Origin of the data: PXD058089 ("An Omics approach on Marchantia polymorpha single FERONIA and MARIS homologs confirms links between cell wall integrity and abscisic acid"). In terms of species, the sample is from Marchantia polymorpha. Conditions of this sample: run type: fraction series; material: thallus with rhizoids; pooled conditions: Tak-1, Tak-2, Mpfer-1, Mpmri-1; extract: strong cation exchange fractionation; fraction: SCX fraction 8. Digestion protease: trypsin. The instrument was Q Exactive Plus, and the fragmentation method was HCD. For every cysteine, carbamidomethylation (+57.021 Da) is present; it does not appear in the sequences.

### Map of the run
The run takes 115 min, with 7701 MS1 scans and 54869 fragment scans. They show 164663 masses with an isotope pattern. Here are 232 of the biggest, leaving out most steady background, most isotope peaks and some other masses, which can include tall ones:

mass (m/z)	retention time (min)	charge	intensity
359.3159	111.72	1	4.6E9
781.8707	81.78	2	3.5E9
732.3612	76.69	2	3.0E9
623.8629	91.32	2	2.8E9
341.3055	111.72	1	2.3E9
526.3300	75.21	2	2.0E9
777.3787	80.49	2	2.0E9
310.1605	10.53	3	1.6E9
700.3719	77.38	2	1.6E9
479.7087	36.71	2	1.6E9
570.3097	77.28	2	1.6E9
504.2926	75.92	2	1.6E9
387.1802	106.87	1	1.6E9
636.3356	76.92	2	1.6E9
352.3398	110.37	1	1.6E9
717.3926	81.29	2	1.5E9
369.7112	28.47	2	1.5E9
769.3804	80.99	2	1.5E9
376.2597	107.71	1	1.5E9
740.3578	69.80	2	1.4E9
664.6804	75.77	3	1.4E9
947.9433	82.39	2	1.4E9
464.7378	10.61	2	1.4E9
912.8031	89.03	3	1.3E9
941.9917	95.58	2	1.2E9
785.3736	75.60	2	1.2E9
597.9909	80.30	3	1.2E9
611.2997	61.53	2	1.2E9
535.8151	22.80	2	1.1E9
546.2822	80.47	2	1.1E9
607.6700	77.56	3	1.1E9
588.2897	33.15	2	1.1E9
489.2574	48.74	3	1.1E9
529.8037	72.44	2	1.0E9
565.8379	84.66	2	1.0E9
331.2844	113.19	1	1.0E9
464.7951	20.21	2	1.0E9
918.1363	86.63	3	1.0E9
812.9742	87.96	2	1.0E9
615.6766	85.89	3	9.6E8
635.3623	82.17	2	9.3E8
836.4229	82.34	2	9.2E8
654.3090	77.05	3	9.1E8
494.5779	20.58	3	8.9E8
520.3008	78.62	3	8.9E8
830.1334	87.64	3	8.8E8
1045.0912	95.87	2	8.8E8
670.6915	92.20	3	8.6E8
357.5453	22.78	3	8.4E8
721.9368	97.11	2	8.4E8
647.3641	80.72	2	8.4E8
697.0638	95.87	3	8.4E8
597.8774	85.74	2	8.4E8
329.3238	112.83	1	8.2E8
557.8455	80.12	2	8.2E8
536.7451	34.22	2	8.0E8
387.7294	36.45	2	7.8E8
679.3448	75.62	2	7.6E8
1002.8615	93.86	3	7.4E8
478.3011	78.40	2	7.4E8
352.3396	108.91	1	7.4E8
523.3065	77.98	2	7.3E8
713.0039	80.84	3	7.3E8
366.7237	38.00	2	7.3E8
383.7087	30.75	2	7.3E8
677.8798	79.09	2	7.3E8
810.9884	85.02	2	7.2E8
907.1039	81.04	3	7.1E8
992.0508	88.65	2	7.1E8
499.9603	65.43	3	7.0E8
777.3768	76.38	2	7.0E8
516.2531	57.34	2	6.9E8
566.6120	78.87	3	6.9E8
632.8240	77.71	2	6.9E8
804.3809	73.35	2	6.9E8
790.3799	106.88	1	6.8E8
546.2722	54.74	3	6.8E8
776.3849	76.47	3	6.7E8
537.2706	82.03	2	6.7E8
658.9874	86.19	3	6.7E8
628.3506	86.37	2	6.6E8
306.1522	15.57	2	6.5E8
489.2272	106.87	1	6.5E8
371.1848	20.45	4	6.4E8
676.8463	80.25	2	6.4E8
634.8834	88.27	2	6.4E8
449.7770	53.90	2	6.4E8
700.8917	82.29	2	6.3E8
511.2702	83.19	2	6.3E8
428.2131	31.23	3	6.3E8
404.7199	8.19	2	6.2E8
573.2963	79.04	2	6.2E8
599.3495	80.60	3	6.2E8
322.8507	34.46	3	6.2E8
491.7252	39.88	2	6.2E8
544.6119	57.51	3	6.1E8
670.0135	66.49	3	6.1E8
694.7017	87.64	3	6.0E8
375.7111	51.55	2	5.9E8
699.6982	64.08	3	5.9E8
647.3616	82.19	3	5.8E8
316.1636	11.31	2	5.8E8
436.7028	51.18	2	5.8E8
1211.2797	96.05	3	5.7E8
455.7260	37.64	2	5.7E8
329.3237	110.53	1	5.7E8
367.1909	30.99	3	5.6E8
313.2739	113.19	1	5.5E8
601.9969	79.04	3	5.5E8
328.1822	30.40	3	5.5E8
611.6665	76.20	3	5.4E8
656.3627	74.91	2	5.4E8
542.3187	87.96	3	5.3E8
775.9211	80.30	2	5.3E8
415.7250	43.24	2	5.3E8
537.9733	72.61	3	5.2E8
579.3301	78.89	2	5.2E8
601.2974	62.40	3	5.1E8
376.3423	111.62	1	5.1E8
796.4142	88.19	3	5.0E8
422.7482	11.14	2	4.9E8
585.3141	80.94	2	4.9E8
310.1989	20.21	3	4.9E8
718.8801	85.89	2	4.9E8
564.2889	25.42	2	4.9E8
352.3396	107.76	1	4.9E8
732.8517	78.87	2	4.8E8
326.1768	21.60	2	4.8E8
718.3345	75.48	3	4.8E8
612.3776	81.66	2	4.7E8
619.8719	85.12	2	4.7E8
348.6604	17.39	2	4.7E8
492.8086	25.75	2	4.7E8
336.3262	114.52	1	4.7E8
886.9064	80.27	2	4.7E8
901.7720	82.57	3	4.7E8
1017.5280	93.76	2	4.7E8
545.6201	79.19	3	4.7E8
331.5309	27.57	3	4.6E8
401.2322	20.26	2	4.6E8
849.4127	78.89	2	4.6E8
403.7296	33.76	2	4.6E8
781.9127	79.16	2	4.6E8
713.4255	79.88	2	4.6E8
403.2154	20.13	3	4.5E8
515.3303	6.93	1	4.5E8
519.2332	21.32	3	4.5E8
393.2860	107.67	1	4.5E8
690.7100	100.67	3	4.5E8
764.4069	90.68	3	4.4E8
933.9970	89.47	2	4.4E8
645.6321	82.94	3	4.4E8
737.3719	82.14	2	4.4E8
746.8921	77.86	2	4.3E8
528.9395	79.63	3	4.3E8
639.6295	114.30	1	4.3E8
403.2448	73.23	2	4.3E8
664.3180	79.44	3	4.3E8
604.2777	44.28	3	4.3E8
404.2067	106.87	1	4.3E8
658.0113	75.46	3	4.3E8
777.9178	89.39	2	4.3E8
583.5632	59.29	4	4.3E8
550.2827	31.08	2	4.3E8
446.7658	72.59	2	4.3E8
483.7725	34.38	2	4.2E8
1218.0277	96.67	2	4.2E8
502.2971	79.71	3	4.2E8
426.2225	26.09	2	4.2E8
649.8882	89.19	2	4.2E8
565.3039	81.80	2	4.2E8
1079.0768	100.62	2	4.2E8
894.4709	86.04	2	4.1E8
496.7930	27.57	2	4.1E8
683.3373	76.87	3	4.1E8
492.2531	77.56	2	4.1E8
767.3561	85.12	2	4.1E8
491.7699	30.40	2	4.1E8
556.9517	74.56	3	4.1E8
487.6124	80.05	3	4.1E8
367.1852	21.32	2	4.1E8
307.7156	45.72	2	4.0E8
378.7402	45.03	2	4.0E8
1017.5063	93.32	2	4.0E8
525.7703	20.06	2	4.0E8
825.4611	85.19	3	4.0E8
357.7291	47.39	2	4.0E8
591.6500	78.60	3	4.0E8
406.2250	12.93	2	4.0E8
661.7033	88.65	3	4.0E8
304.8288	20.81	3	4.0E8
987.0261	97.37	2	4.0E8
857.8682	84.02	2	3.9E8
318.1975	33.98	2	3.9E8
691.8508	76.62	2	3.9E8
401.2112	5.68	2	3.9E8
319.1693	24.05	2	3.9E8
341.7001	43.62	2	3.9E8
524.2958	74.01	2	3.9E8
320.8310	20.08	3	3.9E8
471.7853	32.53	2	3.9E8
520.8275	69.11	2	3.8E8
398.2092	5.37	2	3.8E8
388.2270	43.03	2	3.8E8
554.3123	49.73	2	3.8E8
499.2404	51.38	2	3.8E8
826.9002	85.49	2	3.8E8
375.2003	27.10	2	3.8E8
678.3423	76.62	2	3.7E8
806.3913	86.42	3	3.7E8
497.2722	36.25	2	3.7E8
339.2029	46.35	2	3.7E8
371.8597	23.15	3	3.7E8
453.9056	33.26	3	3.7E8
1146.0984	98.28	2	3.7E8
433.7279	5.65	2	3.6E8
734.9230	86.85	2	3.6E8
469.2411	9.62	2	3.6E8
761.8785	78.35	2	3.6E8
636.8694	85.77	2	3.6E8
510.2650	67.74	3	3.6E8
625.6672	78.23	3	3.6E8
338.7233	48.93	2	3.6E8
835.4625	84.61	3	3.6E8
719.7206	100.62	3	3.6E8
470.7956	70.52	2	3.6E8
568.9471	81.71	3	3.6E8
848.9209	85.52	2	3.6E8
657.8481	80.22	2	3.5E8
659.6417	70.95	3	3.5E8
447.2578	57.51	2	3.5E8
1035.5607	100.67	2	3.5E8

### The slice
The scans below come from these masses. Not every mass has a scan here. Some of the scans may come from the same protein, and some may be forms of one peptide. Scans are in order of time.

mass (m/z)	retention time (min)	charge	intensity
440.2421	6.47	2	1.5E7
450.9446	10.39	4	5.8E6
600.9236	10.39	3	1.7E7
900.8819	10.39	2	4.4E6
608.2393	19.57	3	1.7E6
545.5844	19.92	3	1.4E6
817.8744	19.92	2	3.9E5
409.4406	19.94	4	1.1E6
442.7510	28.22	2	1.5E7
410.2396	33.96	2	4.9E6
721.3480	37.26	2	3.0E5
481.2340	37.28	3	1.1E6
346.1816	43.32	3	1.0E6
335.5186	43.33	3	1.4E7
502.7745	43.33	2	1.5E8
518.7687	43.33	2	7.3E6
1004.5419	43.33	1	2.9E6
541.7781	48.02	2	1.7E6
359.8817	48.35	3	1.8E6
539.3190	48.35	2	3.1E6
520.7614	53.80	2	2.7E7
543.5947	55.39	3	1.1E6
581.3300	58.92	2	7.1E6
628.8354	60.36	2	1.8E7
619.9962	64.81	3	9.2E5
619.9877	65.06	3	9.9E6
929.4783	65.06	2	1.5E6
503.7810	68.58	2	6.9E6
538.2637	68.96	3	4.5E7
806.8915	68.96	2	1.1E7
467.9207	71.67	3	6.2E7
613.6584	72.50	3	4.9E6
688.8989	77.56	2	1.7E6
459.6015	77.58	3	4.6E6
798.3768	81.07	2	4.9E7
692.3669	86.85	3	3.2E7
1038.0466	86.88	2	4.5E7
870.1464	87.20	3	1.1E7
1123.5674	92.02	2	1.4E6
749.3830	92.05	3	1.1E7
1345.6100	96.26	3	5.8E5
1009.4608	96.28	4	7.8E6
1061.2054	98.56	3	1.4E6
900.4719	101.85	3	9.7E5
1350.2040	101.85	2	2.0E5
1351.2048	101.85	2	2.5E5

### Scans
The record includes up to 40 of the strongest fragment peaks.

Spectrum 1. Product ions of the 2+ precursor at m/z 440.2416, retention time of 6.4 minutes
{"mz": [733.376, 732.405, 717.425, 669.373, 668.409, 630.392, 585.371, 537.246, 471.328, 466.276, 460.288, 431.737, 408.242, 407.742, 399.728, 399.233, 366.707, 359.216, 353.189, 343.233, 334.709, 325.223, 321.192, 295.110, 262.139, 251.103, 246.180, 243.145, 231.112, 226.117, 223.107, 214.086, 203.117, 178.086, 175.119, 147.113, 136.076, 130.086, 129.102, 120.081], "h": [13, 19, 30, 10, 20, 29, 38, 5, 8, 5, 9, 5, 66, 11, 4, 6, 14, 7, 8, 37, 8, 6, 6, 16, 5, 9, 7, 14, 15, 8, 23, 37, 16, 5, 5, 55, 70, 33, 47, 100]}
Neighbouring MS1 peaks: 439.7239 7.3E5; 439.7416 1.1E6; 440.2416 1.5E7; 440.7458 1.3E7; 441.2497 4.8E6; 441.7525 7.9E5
Marked peaks:
147.113 y1
246.180 y2
343.233 y3
471.328 y4
585.371 y5
732.405 y6
366.707 y6 2+
295.110 b2
537.246 b4
733.376 b6
129.102 y1-H2O
130.086 y1-NH3
325.223 y3-H2O
668.409 y6-CH4SO
334.709 y6-CH4SO 2+
231.112 b2-CH4SO
669.373 b6-CH4SO
408.242 parent-CH4SO 2+
243.145 internal NK
120.081 immonium F
Best candidate: FM(+15.99)NKPVK
Reliability: high, 99%
Also possible: none close
From: RNA helicase (AXG93_3661s1020, A0A176VKJ8)

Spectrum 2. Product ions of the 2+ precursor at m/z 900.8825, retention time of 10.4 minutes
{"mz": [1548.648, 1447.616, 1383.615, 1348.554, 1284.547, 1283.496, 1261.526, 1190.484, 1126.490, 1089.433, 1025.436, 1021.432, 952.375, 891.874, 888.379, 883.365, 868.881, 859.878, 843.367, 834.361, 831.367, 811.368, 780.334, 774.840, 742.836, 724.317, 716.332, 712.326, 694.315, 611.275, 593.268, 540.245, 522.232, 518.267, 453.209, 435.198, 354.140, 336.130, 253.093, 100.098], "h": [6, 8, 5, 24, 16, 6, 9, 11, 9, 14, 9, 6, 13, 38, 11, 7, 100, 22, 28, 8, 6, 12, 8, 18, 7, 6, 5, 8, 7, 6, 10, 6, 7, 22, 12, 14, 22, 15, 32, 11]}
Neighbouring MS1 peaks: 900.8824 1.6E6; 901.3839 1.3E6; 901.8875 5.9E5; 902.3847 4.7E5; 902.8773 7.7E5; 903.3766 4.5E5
Marked peaks:
518.267 y4
780.334 y6
952.375 y8
1089.433 y9
1190.484 y10
1261.526 y11
1348.554 y12
1447.616 y13
724.317 y13 2+
1548.648 y14
774.840 y14 2+
843.367 y15 2+
253.093 b2
354.140 b3
453.209 b4
540.245 b5
611.275 b6
712.326 b7
1021.432 b10
1283.496 b12
716.332 y6-CH4SO
888.379 y8-CH4SO
1025.436 y9-CH4SO
1126.490 y10-CH4SO
1284.547 y12-CH4SO
1383.615 y13-CH4SO
742.836 y14-CH4SO 2+
811.368 y15-CH4SO 2+
834.361 y15-H2O 2+
336.130 b3-H2O
435.198 b4-H2O
522.232 b5-H2O
593.268 b6-H2O
694.315 b7-H2O
831.367 b8-H2O
868.881 parent-CH4SO 2+
891.874 parent-H2O 2+
Best candidate: DHTVSATHGDM(+15.99)DQNTR
Reliability: high, 99%
Also possible: none close
From: RNA helicase (AXG93_3661s1020, A0A176VKJ8)

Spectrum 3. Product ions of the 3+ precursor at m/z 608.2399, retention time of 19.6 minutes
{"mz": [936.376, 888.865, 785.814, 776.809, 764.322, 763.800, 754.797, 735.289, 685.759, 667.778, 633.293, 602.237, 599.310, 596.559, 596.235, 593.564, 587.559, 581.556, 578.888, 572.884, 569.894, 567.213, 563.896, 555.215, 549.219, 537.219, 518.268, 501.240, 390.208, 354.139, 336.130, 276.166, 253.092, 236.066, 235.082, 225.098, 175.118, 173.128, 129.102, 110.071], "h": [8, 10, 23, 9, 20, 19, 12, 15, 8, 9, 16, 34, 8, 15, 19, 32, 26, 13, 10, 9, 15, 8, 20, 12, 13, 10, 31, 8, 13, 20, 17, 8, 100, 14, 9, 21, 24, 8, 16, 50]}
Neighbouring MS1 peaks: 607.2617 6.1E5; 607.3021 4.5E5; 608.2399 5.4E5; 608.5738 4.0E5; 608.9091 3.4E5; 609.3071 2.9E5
Marked peaks: no assignments
Best candidate: no peptide assigned

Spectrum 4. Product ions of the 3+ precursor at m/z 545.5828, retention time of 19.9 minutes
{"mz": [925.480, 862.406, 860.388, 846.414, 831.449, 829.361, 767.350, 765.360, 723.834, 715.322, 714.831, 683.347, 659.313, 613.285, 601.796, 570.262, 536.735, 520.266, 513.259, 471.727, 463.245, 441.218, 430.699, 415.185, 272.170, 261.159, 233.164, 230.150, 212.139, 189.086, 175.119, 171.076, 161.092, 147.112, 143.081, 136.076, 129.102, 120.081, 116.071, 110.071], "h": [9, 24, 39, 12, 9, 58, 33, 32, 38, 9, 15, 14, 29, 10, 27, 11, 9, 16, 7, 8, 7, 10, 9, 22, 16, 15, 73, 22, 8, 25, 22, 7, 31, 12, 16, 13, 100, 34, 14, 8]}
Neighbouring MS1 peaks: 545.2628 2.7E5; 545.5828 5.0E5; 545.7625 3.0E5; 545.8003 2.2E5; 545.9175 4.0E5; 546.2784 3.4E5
Marked peaks:
175.119 y1
441.218 y3
570.262 y4
683.347 y5
925.480 y8
463.245 y8 2+
520.266 y9 2+
601.796 y10 2+
659.313 y11 2+
723.834 y12 2+
767.350 y13 2+
189.086 b2
714.831 y12-H2O 2+
715.322 y12-NH3 2+
171.076 b2-H2O
161.092 a2
110.071 immonium H
136.076 immonium Y
Best candidate: TSEDYNGGKIEHER
Reliability: high, 99%
Also possible: none close
From: Uncharacterized protein (AXG93_593s1300, A0A176WRR7)

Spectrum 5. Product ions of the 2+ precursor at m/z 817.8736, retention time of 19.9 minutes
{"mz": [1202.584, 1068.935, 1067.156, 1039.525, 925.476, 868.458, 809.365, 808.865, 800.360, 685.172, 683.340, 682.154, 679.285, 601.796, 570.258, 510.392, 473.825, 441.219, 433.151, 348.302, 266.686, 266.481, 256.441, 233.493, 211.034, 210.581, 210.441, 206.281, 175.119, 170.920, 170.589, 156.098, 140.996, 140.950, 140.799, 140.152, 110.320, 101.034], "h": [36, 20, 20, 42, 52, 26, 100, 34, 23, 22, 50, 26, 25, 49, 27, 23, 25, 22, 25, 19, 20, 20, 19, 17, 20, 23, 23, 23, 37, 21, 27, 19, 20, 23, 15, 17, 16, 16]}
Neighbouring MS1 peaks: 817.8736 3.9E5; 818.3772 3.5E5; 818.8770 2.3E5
Same neutral mass as scan 4, in a different charge state and at about the same time. The peaks in common include that scan's y1, y3, y4, y5, y8 and y10 2+.
Marked peaks:
175.119 y1
441.219 y3
570.258 y4
683.340 y5
868.458 y7
925.476 y8
1039.525 y9
1202.584 y10
601.796 y10 2+
433.151 b4
808.865 parent-H2O 2+
809.365 parent-NH3 2+
Best candidate: TSEDYNGGKIEHER
Reliability: high, 99%
Also possible: none close
From: Uncharacterized protein (AXG93_593s1300, A0A176WRR7)

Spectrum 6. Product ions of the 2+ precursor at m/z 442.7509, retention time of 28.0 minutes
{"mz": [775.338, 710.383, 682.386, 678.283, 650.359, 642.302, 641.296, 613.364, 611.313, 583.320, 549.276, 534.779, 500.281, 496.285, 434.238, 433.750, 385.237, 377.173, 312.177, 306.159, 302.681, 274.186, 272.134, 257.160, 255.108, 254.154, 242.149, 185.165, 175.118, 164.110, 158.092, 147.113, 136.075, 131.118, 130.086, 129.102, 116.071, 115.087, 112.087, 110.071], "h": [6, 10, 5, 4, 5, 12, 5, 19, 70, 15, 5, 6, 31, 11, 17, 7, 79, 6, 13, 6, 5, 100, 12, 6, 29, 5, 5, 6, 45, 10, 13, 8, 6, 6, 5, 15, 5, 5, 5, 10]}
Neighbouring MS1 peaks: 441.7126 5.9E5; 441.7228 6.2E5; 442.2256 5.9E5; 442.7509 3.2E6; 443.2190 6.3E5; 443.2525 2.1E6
Marked peaks:
175.118 y1
274.186 y2
500.281 y4
613.364 y5
385.237 y6 2+
272.134 b2
611.313 b5
306.159 b5 2+
710.383 b6
158.092 y1-NH3
257.160 y2-NH3
255.108 b2-NH3
583.320 a5
682.386 a6
434.238 parent-NH3 2+
496.285 internal RLPE
112.087 immonium R-NH3
Best candidate: DRLPEVR
Reliability: medium, 75%
Also possible: another sequence or form, very low, 25%

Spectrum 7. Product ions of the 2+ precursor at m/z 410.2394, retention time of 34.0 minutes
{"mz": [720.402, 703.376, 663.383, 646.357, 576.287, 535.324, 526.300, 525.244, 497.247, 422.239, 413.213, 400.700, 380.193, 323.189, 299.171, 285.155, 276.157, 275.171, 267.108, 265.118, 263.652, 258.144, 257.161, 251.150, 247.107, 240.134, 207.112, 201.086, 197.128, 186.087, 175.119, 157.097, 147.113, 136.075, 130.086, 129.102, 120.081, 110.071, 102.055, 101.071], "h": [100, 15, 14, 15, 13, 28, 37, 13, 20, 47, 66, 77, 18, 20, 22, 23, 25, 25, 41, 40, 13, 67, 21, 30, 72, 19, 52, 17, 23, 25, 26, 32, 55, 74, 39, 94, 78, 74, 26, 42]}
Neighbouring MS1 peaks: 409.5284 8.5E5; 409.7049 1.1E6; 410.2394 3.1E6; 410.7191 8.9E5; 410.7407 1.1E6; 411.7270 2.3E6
Marked peaks:
147.113 y1
275.171 y2
422.239 y3
535.324 y4
663.383 y5
720.402 y6
157.097 b2
285.155 b3
130.086 y1-NH3
258.144 y2-NH3
646.357 y5-NH3
703.376 y6-NH3
129.102 a2
257.161 a3
186.087 internal GQ
299.171 internal GQI
101.071 immonium Q
120.081 immonium F
Best candidate: VGQIFQK
Reliability: high, 99%
Also possible: none close
From: Plastid lipid-associated protein/fibrillin conserved domain-containing protein (AXG93_4360s1260, A0A176W316)

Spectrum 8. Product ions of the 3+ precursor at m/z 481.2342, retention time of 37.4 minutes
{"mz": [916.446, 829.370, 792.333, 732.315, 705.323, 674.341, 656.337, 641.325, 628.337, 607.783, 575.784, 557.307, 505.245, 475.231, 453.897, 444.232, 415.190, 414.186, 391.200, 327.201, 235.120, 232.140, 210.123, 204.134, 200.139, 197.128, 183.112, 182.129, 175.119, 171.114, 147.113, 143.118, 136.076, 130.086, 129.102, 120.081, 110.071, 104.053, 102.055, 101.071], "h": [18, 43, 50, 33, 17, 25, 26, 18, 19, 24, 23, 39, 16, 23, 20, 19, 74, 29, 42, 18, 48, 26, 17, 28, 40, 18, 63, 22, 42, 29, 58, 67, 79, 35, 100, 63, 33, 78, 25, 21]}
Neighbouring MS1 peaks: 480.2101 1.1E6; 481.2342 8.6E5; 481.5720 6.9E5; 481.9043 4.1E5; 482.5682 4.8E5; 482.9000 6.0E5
Marked peaks:
147.113 y1
391.200 y3
505.245 y4
705.323 y6
607.783 y10 2+
129.102 y1-H2O
130.086 y1-NH3
327.201 y3-CH4SO
641.325 y6-CH4SO
916.446 y8-CH4SO
575.784 y10-CH4SO 2+
210.123 b2-H2O
444.232 b4-H2O
101.071 a1
200.139 a2
475.231 parent-H2O 3+
102.055 immonium E
104.053 immonium M
110.071 immonium H
120.081 immonium F
Best candidate: QVPHFQAENPM(+15.99)K
Reliability: fairly high, 90%
Also possible: none close
From: Uncharacterized protein (AXG93_593s1300, A0A176WRR7)

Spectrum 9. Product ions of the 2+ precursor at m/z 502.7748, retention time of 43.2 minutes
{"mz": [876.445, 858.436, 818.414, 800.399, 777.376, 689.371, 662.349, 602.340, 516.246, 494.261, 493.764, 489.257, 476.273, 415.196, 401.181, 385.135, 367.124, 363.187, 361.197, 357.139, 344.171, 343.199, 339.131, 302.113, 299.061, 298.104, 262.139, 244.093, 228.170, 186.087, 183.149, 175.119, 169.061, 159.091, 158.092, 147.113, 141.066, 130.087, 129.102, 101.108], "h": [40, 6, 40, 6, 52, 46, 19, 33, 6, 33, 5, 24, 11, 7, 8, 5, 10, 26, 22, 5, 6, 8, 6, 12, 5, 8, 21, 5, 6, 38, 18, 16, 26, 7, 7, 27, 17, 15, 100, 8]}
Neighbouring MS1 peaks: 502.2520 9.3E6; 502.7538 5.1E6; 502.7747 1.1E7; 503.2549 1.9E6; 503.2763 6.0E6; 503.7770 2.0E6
Marked peaks:
147.113 y1
262.139 y2
363.187 y3
476.273 y4
662.349 y5
777.376 y6
876.445 y7
228.170 b2
343.199 b3
858.436 b7
129.102 y1-H2O
130.087 y1-NH3
101.108 a1
493.764 parent-H2O 2+
494.261 parent-NH3 2+
401.181 internal VDW
415.196 internal DWL
516.246 internal DWLT
159.091 immonium W
Best candidate: KVDWLTDK
Reliability: high, 99%
Also possible: none close
From: RNA helicase (AXG93_3661s1020, A0A176VKJ8)

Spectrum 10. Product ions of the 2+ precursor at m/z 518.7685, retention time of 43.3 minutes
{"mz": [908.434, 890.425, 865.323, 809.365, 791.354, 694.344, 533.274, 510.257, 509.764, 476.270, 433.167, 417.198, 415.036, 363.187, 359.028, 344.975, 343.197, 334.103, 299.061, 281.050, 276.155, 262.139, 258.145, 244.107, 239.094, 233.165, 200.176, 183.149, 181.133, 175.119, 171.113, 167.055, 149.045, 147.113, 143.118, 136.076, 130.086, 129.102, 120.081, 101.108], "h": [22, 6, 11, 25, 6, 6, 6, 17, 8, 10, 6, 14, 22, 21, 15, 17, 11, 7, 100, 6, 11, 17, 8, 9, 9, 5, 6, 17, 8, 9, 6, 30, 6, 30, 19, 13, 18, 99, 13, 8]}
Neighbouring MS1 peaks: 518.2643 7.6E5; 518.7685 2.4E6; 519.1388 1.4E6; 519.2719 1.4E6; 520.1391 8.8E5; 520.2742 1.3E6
Against scan 9, this peptide measures about 31.99 Da heavier. Shared peaks include scan 9's b3, y1, y2, y3 and y4. Shifted by that mass: scan 9's b7 to 890.425, y5 to 694.344, y6 to 809.365, y7 to 908.434.
Marked peaks:
147.113 y1
262.139 y2
363.187 y3
476.270 y4
694.344 y5
809.365 y6
908.434 y7
343.197 b3
890.425 b7
129.102 y1-H2O
130.086 y1-NH3
791.354 y6-H2O
101.108 a1
200.176 a2
509.764 parent-H2O 2+
510.257 parent-NH3 2+
433.167 internal VDW(+31.99)
Best candidate: KVDW(+31.99)LTDK
Reliability: fairly high, 90%
Also possible: none close
From: RNA helicase (AXG93_3661s1020, A0A176VKJ8)

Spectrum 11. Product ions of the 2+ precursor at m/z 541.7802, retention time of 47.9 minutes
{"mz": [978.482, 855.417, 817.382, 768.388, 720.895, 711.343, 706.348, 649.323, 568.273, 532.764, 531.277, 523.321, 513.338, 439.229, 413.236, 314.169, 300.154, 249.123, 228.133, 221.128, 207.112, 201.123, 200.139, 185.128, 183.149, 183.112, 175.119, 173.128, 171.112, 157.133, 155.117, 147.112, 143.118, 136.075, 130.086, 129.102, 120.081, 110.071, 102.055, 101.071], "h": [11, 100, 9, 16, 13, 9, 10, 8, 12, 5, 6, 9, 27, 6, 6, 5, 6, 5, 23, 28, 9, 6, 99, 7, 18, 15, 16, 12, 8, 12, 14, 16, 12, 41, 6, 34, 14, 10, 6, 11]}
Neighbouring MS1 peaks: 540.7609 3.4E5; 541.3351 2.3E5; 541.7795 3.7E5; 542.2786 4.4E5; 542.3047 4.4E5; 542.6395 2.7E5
Marked peaks:
175.119 y1
439.229 y3
568.273 y4
768.388 y6
855.417 y7
228.133 b2
200.139 a2
173.128 internal IS-CO
183.112 internal IS-H2O
201.123 internal IS
102.055 immonium E
136.075 immonium Y
Best candidate: NISSIETYR
Reliability: high, 99%
Also possible: none close
From: Uncharacterized protein (Mp_4g09080, A0AAF6B7Y9)

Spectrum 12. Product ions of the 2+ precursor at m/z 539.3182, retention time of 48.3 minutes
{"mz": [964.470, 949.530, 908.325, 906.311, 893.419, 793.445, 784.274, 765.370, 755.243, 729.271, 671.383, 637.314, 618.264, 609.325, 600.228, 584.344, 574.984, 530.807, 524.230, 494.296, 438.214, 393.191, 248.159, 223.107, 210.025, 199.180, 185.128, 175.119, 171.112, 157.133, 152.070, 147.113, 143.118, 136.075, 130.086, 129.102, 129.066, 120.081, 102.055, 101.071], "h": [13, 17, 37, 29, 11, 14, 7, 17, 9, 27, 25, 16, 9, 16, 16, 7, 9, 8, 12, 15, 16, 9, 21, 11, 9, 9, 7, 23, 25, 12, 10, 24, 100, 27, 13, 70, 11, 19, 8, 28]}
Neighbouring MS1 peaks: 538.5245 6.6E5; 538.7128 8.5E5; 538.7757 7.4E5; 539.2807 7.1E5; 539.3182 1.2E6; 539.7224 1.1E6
Marked peaks:
147.113 y1
248.159 y2
494.296 y4
609.325 y5
793.445 y7
949.530 y9
584.344 b6
129.102 y1-H2O
130.086 y1-NH3
530.807 parent-NH3 2+
120.081 immonium F
Best candidate: KGVAIN(+0.98)FVTK
Reliability: high, 99%
Also possible: none close
From: RNA helicase (AXG93_3661s1020, A0A176VKJ8)

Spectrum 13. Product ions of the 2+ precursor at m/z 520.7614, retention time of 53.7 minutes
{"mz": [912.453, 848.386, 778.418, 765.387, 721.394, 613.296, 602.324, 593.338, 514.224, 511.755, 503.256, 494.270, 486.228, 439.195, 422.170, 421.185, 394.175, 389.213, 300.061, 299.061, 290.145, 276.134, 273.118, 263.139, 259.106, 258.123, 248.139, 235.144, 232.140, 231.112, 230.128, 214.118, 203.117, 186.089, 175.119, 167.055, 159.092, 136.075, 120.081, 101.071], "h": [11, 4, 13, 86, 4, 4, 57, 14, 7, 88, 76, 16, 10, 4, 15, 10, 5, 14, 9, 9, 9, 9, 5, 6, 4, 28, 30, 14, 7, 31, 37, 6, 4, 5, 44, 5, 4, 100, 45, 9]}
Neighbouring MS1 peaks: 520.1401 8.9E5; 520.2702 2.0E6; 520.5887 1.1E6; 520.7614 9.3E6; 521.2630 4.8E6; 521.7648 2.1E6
Marked peaks:
175.119 y1
290.145 y2
389.213 y3
503.256 y4
602.324 y5
765.387 y6
912.453 y7
276.134 b2
439.195 b3
273.118 y2-NH3
486.228 y4-NH3
258.123 b2-H2O
259.106 b2-NH3
421.185 b3-H2O
422.170 b3-NH3
848.386 b7-H2O
101.071 a1
248.139 a2
511.755 parent-H2O 2+
214.118 internal VN
235.144 internal YV-CO
263.139 internal YV
120.081 immonium F
136.075 immonium Y
Best candidate: QFYVNVDR
Reliability: high, 99%
Also possible: none close
From: RNA helicase (AXG93_3661s1020, A0A176VKJ8)

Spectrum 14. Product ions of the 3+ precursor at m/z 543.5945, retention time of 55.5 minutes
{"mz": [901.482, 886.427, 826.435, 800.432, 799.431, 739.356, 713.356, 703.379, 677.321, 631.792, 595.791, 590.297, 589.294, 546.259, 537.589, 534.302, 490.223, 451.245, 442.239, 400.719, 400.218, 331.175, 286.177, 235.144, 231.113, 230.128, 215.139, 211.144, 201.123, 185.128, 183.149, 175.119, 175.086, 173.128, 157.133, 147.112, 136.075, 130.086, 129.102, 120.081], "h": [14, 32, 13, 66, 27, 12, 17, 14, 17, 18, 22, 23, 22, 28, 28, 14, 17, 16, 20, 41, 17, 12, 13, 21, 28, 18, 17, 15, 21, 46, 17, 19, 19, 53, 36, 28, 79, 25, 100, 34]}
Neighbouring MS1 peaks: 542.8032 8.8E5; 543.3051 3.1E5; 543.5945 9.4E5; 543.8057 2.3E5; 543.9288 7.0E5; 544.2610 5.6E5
Marked peaks:
147.112 y1
546.259 y8 2+
595.791 y9 2+
677.321 y10 2+
129.102 y1-H2O
130.086 y1-NH3
331.175 y2-H2O
631.792 b10-H2O 2+
537.589 parent-H2O 3+
120.081 immonium F
136.075 immonium Y
Best candidate: QFYVNVDREEW(+15.99)K
Reliability: low, 40%
Also possible: another sequence or form, low, 60%
From: RNA helicase (AXG93_3661s1020, A0A176VKJ8), if the peptide is right

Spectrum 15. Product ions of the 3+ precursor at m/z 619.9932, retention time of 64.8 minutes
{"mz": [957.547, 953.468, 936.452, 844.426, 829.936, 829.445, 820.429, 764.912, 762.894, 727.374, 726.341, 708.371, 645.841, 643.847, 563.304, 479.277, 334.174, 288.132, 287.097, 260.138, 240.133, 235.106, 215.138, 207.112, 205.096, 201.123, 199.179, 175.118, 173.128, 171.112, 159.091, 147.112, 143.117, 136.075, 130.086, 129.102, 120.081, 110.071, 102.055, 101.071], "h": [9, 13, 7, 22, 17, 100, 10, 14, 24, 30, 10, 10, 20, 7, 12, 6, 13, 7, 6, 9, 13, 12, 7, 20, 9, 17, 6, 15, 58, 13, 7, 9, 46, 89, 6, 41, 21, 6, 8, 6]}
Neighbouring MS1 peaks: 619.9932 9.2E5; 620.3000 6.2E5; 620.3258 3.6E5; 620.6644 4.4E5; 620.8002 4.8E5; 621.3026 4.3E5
Marked peaks:
175.118 y1
829.445 y7
957.547 y8
479.277 y8 2+
645.841 y11 2+
727.374 y12 2+
762.894 y13 2+
844.426 y14 2+
171.112 b2
334.174 b3
143.117 a2
205.096 internal GF
207.112 internal YA-CO
215.138 internal TI
235.106 internal YA
101.071 immonium Q
102.055 immonium E
120.081 immonium F
136.075 immonium Y
Best candidate: GIYAYGFEKPSTIQQR
Reliability: fairly high, 90%
Also possible: none close
From: RNA helicase (AXG93_3661s1020, A0A176VKJ8)

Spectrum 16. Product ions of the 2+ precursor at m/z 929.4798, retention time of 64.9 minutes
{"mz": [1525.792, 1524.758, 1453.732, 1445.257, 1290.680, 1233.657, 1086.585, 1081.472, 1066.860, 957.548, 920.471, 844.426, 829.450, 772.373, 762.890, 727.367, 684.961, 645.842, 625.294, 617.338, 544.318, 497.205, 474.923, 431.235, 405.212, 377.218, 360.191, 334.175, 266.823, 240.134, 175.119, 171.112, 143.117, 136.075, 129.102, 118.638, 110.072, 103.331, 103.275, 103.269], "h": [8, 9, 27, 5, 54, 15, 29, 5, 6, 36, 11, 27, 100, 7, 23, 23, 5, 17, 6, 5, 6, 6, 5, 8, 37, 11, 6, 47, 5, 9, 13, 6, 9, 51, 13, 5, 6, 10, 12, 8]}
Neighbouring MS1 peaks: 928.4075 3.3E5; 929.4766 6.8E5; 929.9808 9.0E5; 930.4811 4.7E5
The same neutral mass as scan 15, at another charge and at about the same time. Recurring here: scan 15's b3, y1, y7, y8, y11 2+, y12 2+, y13 2+ and y14 2+.
Marked peaks:
175.119 y1
431.235 y3
544.318 y4
829.450 y7
957.548 y8
1086.585 y9
1233.657 y10
617.338 y10 2+
1290.680 y11
645.842 y11 2+
1453.732 y12
727.367 y12 2+
1524.758 y13
762.890 y13 2+
844.426 y14 2+
171.112 b2
334.175 b3
405.212 b4
625.294 b6
772.373 b7
143.117 a2
377.218 a4
920.471 parent-H2O 2+
497.205 internal YGFE
136.075 immonium Y
Best candidate: GIYAYGFEKPSTIQQR
Reliability: high, 99%
Also possible: none close
From: RNA helicase (AXG93_3661s1020, A0A176VKJ8)

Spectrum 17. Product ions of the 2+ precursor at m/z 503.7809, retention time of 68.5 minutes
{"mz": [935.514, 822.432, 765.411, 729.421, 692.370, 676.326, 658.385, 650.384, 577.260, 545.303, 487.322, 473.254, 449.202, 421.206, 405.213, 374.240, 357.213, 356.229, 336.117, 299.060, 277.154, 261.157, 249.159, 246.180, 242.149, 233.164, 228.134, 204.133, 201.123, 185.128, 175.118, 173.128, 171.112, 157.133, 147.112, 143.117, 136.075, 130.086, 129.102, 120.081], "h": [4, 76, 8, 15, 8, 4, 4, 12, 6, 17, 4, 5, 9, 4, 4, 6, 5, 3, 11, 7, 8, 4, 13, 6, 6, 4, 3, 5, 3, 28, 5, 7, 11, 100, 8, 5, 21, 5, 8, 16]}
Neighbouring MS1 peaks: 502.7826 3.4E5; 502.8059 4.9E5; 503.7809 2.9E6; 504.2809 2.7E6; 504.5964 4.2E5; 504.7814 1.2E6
Marked peaks:
147.112 y1
246.180 y2
374.240 y3
487.322 y4
650.384 y5
765.411 y6
822.432 y7
935.514 y8
185.128 b2
242.149 b3
129.102 y1-H2O
130.086 y1-NH3
356.229 y3-H2O
357.213 y3-NH3
157.133 a2
143.117 internal LG-CO
171.112 internal LG
228.134 internal QV
249.159 internal YL-CO
277.154 internal YL
336.117 internal GDY
405.213 internal YLQ
449.202 internal LGDY
136.075 immonium Y
Best candidate: ALGDYLQVK
Reliability: high, 99%
Also possible: none close
From: RNA helicase (AXG93_3661s1020, A0A176VKJ8)

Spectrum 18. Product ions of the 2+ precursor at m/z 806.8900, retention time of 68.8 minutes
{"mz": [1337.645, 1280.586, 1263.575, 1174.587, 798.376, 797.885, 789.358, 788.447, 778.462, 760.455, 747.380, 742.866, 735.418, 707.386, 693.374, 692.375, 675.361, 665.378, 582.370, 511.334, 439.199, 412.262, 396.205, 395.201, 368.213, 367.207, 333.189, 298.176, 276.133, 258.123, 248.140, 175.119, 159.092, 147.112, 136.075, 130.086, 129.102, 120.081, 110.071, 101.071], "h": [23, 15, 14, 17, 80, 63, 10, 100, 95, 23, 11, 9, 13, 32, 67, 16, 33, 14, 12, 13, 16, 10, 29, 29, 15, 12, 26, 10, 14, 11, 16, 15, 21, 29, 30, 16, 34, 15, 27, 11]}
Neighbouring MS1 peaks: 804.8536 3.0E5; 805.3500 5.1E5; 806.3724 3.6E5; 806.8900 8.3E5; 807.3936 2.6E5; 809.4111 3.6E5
Against scan 13, this peptide measures about 572.26 Da heavier. Recurring here: that scan's b2 and b3. Shifted by that mass: that scan's y1 to 747.380 (y5 here), y5 to 1174.587 (y9 here), y6 to 1337.645 (y10 here).
Marked peaks:
147.112 y1
333.189 y2
747.380 y5
1174.587 y9
1337.645 y10
742.866 y11 2+
276.133 b2
439.199 b3
1280.586 b10
129.102 y1-H2O
130.086 y1-NH3
258.123 b2-H2O
1263.575 b10-NH3
101.071 a1
248.140 a2
797.885 parent-H2O 2+
798.376 parent-NH3 2+
120.081 immonium F
136.075 immonium Y
159.092 immonium W
Best candidate: QFYVNVDREEWK
Reliability: high, 99%
Also possible: none close
From: RNA helicase (AXG93_3661s1020, A0A176VKJ8)

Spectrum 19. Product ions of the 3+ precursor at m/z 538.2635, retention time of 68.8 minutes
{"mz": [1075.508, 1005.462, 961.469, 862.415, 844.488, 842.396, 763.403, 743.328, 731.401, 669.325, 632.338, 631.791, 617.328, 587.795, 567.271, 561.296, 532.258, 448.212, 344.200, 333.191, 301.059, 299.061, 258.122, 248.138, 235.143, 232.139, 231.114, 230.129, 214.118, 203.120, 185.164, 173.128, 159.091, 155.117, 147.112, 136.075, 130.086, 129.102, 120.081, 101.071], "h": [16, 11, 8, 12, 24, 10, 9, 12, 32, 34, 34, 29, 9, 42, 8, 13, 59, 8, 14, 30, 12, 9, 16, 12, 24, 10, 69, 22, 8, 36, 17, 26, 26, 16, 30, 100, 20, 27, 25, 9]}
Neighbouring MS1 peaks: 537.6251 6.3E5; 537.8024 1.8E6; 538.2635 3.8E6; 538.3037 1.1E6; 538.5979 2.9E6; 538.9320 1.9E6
Marked peaks:
147.112 y1
333.191 y2
961.469 y7
1075.508 y8
587.795 y9 2+
669.325 y10 2+
129.102 y1-H2O
130.086 y1-NH3
258.122 b2-H2O
567.271 b9-H2O 2+
631.791 b10-H2O 2+
101.071 a1
248.138 a2
532.258 parent-H2O 3+
214.118 internal VN
120.081 immonium F
136.075 immonium Y
159.091 immonium W
Best candidate: QFYVNVDREEWK
Reliability: high, 99%
Also possible: none close
From: RNA helicase (AXG93_3661s1020, A0A176VKJ8)
Probable co-eluting peptide: VMIVAITDGR [z=2] - b2 231.114, y2 232.139, b3 344.200, y4 448.212, y5 561.296, y6 632.338, y7 731.401, y8 844.488

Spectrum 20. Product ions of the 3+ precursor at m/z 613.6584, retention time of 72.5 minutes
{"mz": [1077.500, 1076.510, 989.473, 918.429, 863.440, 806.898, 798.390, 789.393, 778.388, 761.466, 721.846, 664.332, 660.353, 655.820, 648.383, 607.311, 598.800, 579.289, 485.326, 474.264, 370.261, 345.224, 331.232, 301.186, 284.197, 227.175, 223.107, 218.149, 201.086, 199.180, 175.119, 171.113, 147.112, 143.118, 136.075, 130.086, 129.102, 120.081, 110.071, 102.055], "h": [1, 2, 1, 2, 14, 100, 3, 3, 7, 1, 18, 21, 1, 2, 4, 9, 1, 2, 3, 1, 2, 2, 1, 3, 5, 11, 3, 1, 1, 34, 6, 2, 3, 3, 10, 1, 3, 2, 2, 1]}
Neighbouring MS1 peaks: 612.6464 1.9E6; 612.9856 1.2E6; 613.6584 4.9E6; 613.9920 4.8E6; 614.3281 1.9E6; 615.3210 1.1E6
Marked peaks:
175.119 y1
345.224 y3
474.264 y4
607.311 y10 2+
664.332 y11 2+
721.846 y12 2+
778.388 y13 2+
806.898 y14 2+
863.440 y15 2+
227.175 b2
284.197 b3
598.800 y10-NH3 2+
655.820 y11-NH3 2+
798.390 y14-NH3 2+
199.180 a2
143.118 internal LG-CO
171.113 internal LG
201.086 internal EA
102.055 immonium E
Best candidate: LLGLDNPEVEREEAVR
Reliability: high, 99%
Also possible: none close
From: Uncharacterized protein (Mp_4g09080, A0AAF6B7Y9)

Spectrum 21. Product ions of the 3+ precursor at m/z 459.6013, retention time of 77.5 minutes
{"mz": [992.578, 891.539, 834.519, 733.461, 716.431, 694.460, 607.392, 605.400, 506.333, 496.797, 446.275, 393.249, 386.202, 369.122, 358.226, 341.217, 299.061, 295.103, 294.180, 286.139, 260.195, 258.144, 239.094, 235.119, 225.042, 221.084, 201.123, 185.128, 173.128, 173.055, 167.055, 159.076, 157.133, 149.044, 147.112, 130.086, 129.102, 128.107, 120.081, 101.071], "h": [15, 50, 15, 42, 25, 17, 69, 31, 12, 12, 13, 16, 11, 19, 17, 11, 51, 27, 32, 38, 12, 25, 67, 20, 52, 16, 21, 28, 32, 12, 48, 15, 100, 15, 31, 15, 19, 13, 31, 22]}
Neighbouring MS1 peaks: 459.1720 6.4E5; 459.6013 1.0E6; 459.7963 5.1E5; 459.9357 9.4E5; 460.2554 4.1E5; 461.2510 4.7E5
Marked peaks:
147.112 y1
260.195 y2
607.392 y5
834.519 y8
891.539 y9
446.275 y9 2+
992.578 y10
496.797 y10 2+
173.055 b2
286.139 b3
129.102 y1-H2O
130.086 y1-NH3
258.144 a3
Best candidate: DGIVTGGGLPHLLK
Reliability: high, 99%
Also possible: none close
From: Uncharacterized protein (Mp_4g09080, A0AAF6B7Y9)

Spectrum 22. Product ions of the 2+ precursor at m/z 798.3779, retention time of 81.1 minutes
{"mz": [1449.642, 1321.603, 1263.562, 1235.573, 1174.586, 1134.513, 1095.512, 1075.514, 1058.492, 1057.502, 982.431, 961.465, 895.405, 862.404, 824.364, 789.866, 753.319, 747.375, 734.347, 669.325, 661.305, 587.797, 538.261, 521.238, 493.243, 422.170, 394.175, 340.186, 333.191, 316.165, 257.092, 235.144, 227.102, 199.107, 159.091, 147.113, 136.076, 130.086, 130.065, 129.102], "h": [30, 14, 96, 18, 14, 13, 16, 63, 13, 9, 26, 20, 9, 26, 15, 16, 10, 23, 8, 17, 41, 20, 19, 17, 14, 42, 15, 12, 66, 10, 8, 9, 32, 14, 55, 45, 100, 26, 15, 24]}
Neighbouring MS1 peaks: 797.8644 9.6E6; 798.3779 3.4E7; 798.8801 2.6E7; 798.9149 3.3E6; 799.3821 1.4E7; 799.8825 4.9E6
Compared with scan 18, the neutral mass is about 17.02 Da lighter. The peaks in common include that scan's y1, y2, y5 and y9. Shifted by that mass: scan 18's b3 to 422.170, b10 to 1263.562.
Marked peaks:
147.113 y1
333.191 y2
747.375 y5
862.404 y6
961.465 y7
1075.514 y8
538.261 y8 2+
1174.586 y9
587.797 y9 2+
669.325 y10 2+
422.170 b3
521.238 b4
734.347 b6
1134.513 b9
1263.562 b10
1449.642 b11
129.102 y1-H2O
130.086 y1-NH3
316.165 y2-NH3
1057.502 y8-H2O
1058.492 y8-NH3
394.175 a3
493.243 a4
1235.573 a10
789.866 parent-NH3 2+
136.076 immonium Y
159.091 immonium W
Best candidate: (-17.03)-QFYVNVDREEWK
Reliability: high, 99%
Also possible: none close
From: RNA helicase (AXG93_3661s1020, A0A176VKJ8)

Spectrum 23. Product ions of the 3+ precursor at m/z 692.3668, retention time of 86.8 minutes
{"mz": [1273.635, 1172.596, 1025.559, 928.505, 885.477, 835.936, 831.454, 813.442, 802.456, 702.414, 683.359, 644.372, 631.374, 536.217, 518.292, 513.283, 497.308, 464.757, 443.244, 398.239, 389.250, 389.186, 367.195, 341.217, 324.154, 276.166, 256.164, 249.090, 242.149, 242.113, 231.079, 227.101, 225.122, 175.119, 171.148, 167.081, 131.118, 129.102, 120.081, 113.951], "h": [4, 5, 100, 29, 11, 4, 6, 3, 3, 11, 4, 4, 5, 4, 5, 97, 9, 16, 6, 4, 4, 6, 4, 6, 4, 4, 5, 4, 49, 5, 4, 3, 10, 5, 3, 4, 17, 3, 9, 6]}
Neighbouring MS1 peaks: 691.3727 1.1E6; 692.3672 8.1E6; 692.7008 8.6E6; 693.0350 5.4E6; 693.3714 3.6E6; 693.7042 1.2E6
Marked peaks:
175.119 y1
276.166 y2
389.250 y3
518.292 y4
631.374 y5
702.414 y6
831.454 y7
928.505 y8
464.757 y8 2+
1025.559 y9
513.283 y9 2+
1172.596 y10
1273.635 y11
242.149 b2
341.217 b3
398.239 b4
497.308 b5
644.372 b6
813.442 y7-H2O
225.122 b2-NH3
885.477 b9-H2O
227.101 internal PE
231.079 internal TM(+15.99)-H2O
249.090 internal TM(+15.99)
256.164 internal VGV
324.154 internal PPE
120.081 immonium F
Best candidate: LQVGVFSATM(+15.99)PPEALEITR
Reliability: high, 99%
Also possible: none close
From: RNA helicase (AXG93_3661s1020, A0A176VKJ8)

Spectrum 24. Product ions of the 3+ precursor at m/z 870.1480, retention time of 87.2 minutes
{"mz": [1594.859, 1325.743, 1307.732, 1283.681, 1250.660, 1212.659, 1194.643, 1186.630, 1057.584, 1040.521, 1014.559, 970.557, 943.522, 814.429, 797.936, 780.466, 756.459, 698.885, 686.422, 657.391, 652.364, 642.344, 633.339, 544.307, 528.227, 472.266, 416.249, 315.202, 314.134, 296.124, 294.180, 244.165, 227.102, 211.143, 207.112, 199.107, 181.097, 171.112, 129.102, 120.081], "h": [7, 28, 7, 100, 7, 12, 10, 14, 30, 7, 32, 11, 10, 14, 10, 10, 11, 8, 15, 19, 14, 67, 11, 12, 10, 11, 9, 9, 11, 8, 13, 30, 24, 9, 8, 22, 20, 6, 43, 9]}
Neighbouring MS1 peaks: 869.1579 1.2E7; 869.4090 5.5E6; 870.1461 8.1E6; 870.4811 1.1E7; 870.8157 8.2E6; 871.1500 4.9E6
Marked peaks:
244.165 y2
315.202 y3
416.249 y4
544.307 y5
657.391 y6
756.459 y7
970.557 y9
1057.584 y10
1186.630 y11
1283.681 y12
642.344 y12 2+
698.885 y13 2+
1594.859 y15
797.936 y15 2+
686.422 b6
943.522 b8
472.266 b8 2+
1014.559 b9
1212.659 b11
1325.743 b12
129.102 y1-H2O
633.339 y12-H2O 2+
1194.643 b11-H2O
1307.732 b12-H2O
207.112 a2
171.112 internal PT-CO
181.097 internal PT-H2O
199.107 internal PT
211.143 internal PL
227.102 internal PE
296.124 internal PES-H2O
314.134 internal PES
528.227 internal PESVD
652.364 internal PLLQEA
120.081 immonium F
Best candidate: SFKPLLQEAPTLPESVDVLQTAPK
Reliability: high, 99%
Also possible: none close
From: Uncharacterized protein (Mp_4g09080, A0AAF6B7Y9)

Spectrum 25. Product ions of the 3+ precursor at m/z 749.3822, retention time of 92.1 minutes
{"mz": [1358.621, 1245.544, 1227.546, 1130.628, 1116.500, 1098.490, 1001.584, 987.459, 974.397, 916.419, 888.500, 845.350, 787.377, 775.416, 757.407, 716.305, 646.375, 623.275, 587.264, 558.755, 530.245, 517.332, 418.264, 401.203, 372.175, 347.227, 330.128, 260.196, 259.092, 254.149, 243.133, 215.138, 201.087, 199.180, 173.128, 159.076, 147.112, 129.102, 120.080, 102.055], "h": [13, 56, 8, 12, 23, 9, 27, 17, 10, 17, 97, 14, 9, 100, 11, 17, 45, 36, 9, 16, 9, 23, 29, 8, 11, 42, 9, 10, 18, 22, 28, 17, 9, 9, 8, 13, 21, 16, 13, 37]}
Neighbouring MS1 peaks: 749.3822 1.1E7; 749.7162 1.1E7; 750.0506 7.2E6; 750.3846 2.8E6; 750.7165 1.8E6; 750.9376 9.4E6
Marked peaks:
147.112 y1
260.196 y2
347.227 y3
418.264 y4
517.332 y5
646.375 y6
775.416 y7
888.500 y8
1001.584 y9
1130.628 y10
159.076 b2
401.203 b4
530.245 b5
787.377 b7
916.419 b8
987.459 b9
1116.500 b10
558.755 b10 2+
1245.544 b11
623.275 b11 2+
1358.621 b12
129.102 y1-H2O
757.407 y7-H2O
254.149 b3-H2O
1098.490 b10-H2O
201.087 internal EA
215.138 internal IE-CO
243.133 internal IE
259.092 internal EE
330.128 internal EEA
372.175 internal IEE
102.055 immonium E
Best candidate: ASIEEKEEAEEILEEVASLK
Reliability: high, 99%
Also possible: none close
From: Uncharacterized protein (Mp_4g09080, A0AAF6B7Y9)

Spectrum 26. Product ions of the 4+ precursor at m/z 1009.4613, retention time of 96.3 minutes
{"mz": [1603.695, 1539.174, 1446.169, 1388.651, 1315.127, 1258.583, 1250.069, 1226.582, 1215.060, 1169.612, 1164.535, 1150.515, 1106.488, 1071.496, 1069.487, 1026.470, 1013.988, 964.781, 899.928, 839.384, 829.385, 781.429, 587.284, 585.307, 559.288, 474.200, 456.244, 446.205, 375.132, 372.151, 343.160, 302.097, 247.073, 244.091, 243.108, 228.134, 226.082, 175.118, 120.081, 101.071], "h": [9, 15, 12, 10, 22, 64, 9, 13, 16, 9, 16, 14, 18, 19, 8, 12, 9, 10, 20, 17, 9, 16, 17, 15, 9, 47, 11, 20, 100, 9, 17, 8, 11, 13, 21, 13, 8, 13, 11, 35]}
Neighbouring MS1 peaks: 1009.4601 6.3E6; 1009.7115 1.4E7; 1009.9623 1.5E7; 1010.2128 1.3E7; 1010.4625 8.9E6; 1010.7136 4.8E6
Marked peaks:
175.118 y1
781.429 y6
1169.612 y10
585.307 y10 2+
899.928 y15 2+
1013.988 y17 2+
1071.496 y18 2+
1164.535 y19 2+
1215.060 y20 2+
1258.583 y21 2+
839.384 y21 3+
1315.127 y22 2+
1388.651 y23 2+
1446.169 y24 2+
1026.470 y26 3+
1069.487 y27 3+
247.073 b2
375.132 b3
474.200 b4
587.284 b5
829.385 b7
1226.582 y21-CH4SO 2+
1250.069 y21-NH3 2+
446.205 a4
559.288 a5
228.134 internal QV
243.108 internal NQ
244.091 internal DQ
302.097 internal GED
343.160 internal DQV
372.151 internal NQE
456.244 internal DQVL
101.071 immonium Q
120.081 immonium F
Best candidate: MDQVLNQEGEDFISTWDEVHETFDAM(+15.99)GLHENLLR
Reliability: high, 99%
Also possible: none close
From: RNA helicase (AXG93_3661s1020, A0A176VKJ8)

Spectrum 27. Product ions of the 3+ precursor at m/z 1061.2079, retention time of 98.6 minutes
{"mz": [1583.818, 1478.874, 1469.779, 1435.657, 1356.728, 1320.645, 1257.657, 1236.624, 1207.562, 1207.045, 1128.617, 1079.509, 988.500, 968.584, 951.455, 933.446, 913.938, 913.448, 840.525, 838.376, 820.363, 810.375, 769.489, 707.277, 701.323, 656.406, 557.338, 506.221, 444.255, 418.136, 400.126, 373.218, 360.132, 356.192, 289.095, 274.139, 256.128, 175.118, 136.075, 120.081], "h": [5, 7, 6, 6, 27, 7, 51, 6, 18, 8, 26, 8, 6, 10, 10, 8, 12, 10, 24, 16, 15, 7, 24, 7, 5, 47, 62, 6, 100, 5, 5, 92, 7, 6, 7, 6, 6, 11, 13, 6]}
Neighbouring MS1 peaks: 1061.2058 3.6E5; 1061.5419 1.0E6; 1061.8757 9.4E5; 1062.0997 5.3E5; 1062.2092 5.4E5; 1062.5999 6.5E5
Marked peaks:
175.118 y1
373.218 y3
444.255 y4
557.338 y5
656.406 y6
769.489 y7
840.525 y8
968.584 y9
1128.617 y10
1257.657 y11
1356.728 y12
274.139 b3
838.376 b8
951.455 b9
1079.509 b10
1207.562 b11
1320.645 b12
356.192 y3-NH3
256.128 b3-H2O
707.277 b7-H2O
820.363 b8-H2O
933.446 b9-H2O
810.375 a8
289.095 internal CQ
360.132 internal CQA
400.126 internal ECQ-H2O
418.136 internal ECQ
506.221 internal LDYN
120.081 immonium F
136.075 immonium Y
Best candidate: TATFCSGILQQLDYNLVECQALVLAPTR
Reliability: high, 99%
Also possible: none close
From: RNA helicase (AXG93_3661s1020, A0A176VKJ8)

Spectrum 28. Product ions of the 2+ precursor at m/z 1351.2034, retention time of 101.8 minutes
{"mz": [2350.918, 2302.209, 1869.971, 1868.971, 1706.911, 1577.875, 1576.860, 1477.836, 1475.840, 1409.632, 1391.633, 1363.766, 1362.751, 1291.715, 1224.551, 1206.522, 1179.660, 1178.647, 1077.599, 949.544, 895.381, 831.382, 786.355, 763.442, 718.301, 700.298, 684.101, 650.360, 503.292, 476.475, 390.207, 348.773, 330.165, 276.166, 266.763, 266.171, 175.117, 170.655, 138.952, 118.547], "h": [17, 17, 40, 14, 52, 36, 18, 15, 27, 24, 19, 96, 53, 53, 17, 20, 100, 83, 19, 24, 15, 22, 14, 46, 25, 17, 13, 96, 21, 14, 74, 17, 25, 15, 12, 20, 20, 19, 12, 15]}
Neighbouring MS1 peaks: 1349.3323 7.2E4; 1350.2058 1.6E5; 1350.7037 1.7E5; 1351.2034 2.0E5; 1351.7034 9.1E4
Marked peaks:
175.117 y1
276.166 y2
390.207 y3
503.292 y4
650.360 y5
763.442 y6
949.544 y8
1077.599 y9
1178.647 y10
1291.715 y11
1362.751 y12
1475.840 y13
330.165 b3
718.301 b6
831.382 b7
1224.551 b10
700.298 b6-H2O
1206.522 b10-H2O
1179.660 y10 13C
1363.766 y12 13C
Best candidate: LDTLCDLYETLAITQSVIFINTR isolated at M+2
Reliability: high, 99%
Also possible: none close
From: RNA helicase (AXG93_3661s1020, A0A176VKJ8)

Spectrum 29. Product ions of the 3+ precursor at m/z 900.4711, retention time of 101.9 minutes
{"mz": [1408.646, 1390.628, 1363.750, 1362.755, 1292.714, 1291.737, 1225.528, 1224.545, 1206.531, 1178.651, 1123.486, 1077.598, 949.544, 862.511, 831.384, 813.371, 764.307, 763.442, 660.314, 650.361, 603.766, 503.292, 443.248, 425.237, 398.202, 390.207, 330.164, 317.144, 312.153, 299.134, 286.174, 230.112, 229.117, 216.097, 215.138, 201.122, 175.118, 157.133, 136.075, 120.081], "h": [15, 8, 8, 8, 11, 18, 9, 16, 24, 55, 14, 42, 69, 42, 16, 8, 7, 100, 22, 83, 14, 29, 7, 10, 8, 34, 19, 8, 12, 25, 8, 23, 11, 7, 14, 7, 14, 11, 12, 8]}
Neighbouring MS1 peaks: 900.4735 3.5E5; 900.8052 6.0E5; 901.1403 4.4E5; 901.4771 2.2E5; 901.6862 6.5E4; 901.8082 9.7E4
Marked peaks:
175.118 y1
390.207 y3
503.292 y4
650.361 y5
763.442 y6
862.511 y7
949.544 y8
1077.598 y9
1178.651 y10
1291.737 y11
1362.755 y12
229.117 b2
330.164 b3
443.248 b4
831.384 b7
1123.486 b9
1224.545 b10
1408.646 b12
312.153 b3-H2O
425.237 b4-H2O
813.371 b7-H2O
1206.531 b10-H2O
201.122 a2
215.138 internal TL
216.097 internal QS
230.112 internal TQ
286.174 internal TLA
299.134 internal TQS-H2O
317.144 internal TQS
120.081 immonium F
136.075 immonium Y
1363.750 y12 13C
Best candidate: LDTLCDLYETLAITQSVIFINTR
Reliability: high, 99%
Also possible: none close
From: RNA helicase (AXG93_3661s1020, A0A176VKJ8)

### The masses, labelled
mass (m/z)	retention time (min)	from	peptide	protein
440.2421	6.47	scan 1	FM(+15.99)NKPVK	RNA helicase (A0A176VKJ8)
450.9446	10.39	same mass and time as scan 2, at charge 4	DHTVSATHGDM(+15.99)DQNTR	RNA helicase (A0A176VKJ8)
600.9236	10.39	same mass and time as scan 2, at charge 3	DHTVSATHGDM(+15.99)DQNTR	RNA helicase (A0A176VKJ8)
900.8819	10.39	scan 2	DHTVSATHGDM(+15.99)DQNTR	RNA helicase (A0A176VKJ8)
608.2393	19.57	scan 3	not assigned	-
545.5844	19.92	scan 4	TSEDYNGGKIEHER	Uncharacterized protein (A0A176WRR7)
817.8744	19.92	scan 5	TSEDYNGGKIEHER	Uncharacterized protein (A0A176WRR7)
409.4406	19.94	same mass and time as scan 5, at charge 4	TSEDYNGGKIEHER	Uncharacterized protein (A0A176WRR7)
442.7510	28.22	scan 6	DRLPEVR (uncertain)	-
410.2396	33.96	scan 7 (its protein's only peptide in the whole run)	VGQIFQK	Plastid lipid-associated protein/fibrillin conserved domain-containing protein (A0A176W316) (rests on one peptide)
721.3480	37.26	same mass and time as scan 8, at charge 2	QVPHFQAENPM(+15.99)K	Uncharacterized protein (A0A176WRR7)
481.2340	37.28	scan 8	QVPHFQAENPM(+15.99)K	Uncharacterized protein (A0A176WRR7)
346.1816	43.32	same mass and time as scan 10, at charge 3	KVDW(+31.99)LTDK	RNA helicase (A0A176VKJ8)
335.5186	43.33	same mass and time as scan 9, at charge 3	KVDWLTDK	RNA helicase (A0A176VKJ8)
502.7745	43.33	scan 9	KVDWLTDK	RNA helicase (A0A176VKJ8)
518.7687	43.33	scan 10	KVDW(+31.99)LTDK	RNA helicase (A0A176VKJ8)
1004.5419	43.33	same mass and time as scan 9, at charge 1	KVDWLTDK	RNA helicase (A0A176VKJ8)
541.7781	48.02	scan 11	NISSIETYR	Uncharacterized protein (A0AAF6B7Y9)
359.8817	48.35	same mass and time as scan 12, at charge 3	KGVAIN(+0.98)FVTK	RNA helicase (A0A176VKJ8)
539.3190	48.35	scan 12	KGVAIN(+0.98)FVTK	RNA helicase (A0A176VKJ8)
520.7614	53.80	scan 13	QFYVNVDR	RNA helicase (A0A176VKJ8)
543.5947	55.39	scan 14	QFYVNVDREEW(+15.99)K (only a guess)	RNA helicase (A0A176VKJ8), if the peptide is right
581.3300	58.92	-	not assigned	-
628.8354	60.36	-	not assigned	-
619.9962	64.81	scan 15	GIYAYGFEKPSTIQQR	RNA helicase (A0A176VKJ8)
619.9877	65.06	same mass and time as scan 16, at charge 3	GIYAYGFEKPSTIQQR	RNA helicase (A0A176VKJ8)
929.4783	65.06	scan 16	GIYAYGFEKPSTIQQR	RNA helicase (A0A176VKJ8)
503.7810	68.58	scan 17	ALGDYLQVK	RNA helicase (A0A176VKJ8)
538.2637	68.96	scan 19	QFYVNVDREEWK	RNA helicase (A0A176VKJ8)
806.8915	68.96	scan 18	QFYVNVDREEWK	RNA helicase (A0A176VKJ8)
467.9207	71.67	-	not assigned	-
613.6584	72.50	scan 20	LLGLDNPEVEREEAVR	Uncharacterized protein (A0AAF6B7Y9)
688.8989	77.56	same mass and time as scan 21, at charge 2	DGIVTGGGLPHLLK	Uncharacterized protein (A0AAF6B7Y9)
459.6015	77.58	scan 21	DGIVTGGGLPHLLK	Uncharacterized protein (A0AAF6B7Y9)
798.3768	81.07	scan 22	(-17.03)-QFYVNVDREEWK	RNA helicase (A0A176VKJ8)
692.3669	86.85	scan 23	LQVGVFSATM(+15.99)PPEALEITR	RNA helicase (A0A176VKJ8)
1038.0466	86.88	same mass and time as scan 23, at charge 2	LQVGVFSATM(+15.99)PPEALEITR	RNA helicase (A0A176VKJ8)
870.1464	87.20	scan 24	SFKPLLQEAPTLPESVDVLQTAPK	Uncharacterized protein (A0AAF6B7Y9)
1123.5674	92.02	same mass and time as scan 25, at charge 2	ASIEEKEEAEEILEEVASLK	Uncharacterized protein (A0AAF6B7Y9)
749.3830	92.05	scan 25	ASIEEKEEAEEILEEVASLK	Uncharacterized protein (A0AAF6B7Y9)
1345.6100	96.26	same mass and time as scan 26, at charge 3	MDQVLNQEGEDFISTWDEVHETFDAM(+15.99)GLHENLLR	RNA helicase (A0A176VKJ8)
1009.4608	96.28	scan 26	MDQVLNQEGEDFISTWDEVHETFDAM(+15.99)GLHENLLR	RNA helicase (A0A176VKJ8)
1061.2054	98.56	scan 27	TATFCSGILQQLDYNLVECQALVLAPTR	RNA helicase (A0A176VKJ8)
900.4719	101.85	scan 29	LDTLCDLYETLAITQSVIFINTR	RNA helicase (A0A176VKJ8)
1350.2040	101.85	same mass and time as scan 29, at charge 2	LDTLCDLYETLAITQSVIFINTR	RNA helicase (A0A176VKJ8)
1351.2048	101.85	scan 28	LDTLCDLYETLAITQSVIFINTR isolated at M+2	RNA helicase (A0A176VKJ8)

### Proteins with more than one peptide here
- Scans 1, 2, 9, 10, 12, 13, 15, 16, 17, 18, 19, 22, 23, 26, 27, 28 and 29: 12 peptides of RNA helicase (AXG93_3661s1020, A0A176VKJ8). These scans cover residues 68-117, 139-166, 178-186, 262-280, 282-288, 303-337, 339-346, 351-366 and 424-433 of its 461 residues. Scan 14 may belong here too.
- Scans 4, 5 and 8: 2 peptides of Uncharacterized protein (AXG93_593s1300, A0A176WRR7). These scans cover residues 36-47 and 211-224 of its 409 residues.
- Scans 11, 20, 21, 24 and 25: 5 peptides of Uncharacterized protein (Mp_4g09080, A0AAF6B7Y9). These scans cover residues 132-147, 194-202, 350-373, 580-599 and 604-617 of its 874 residues.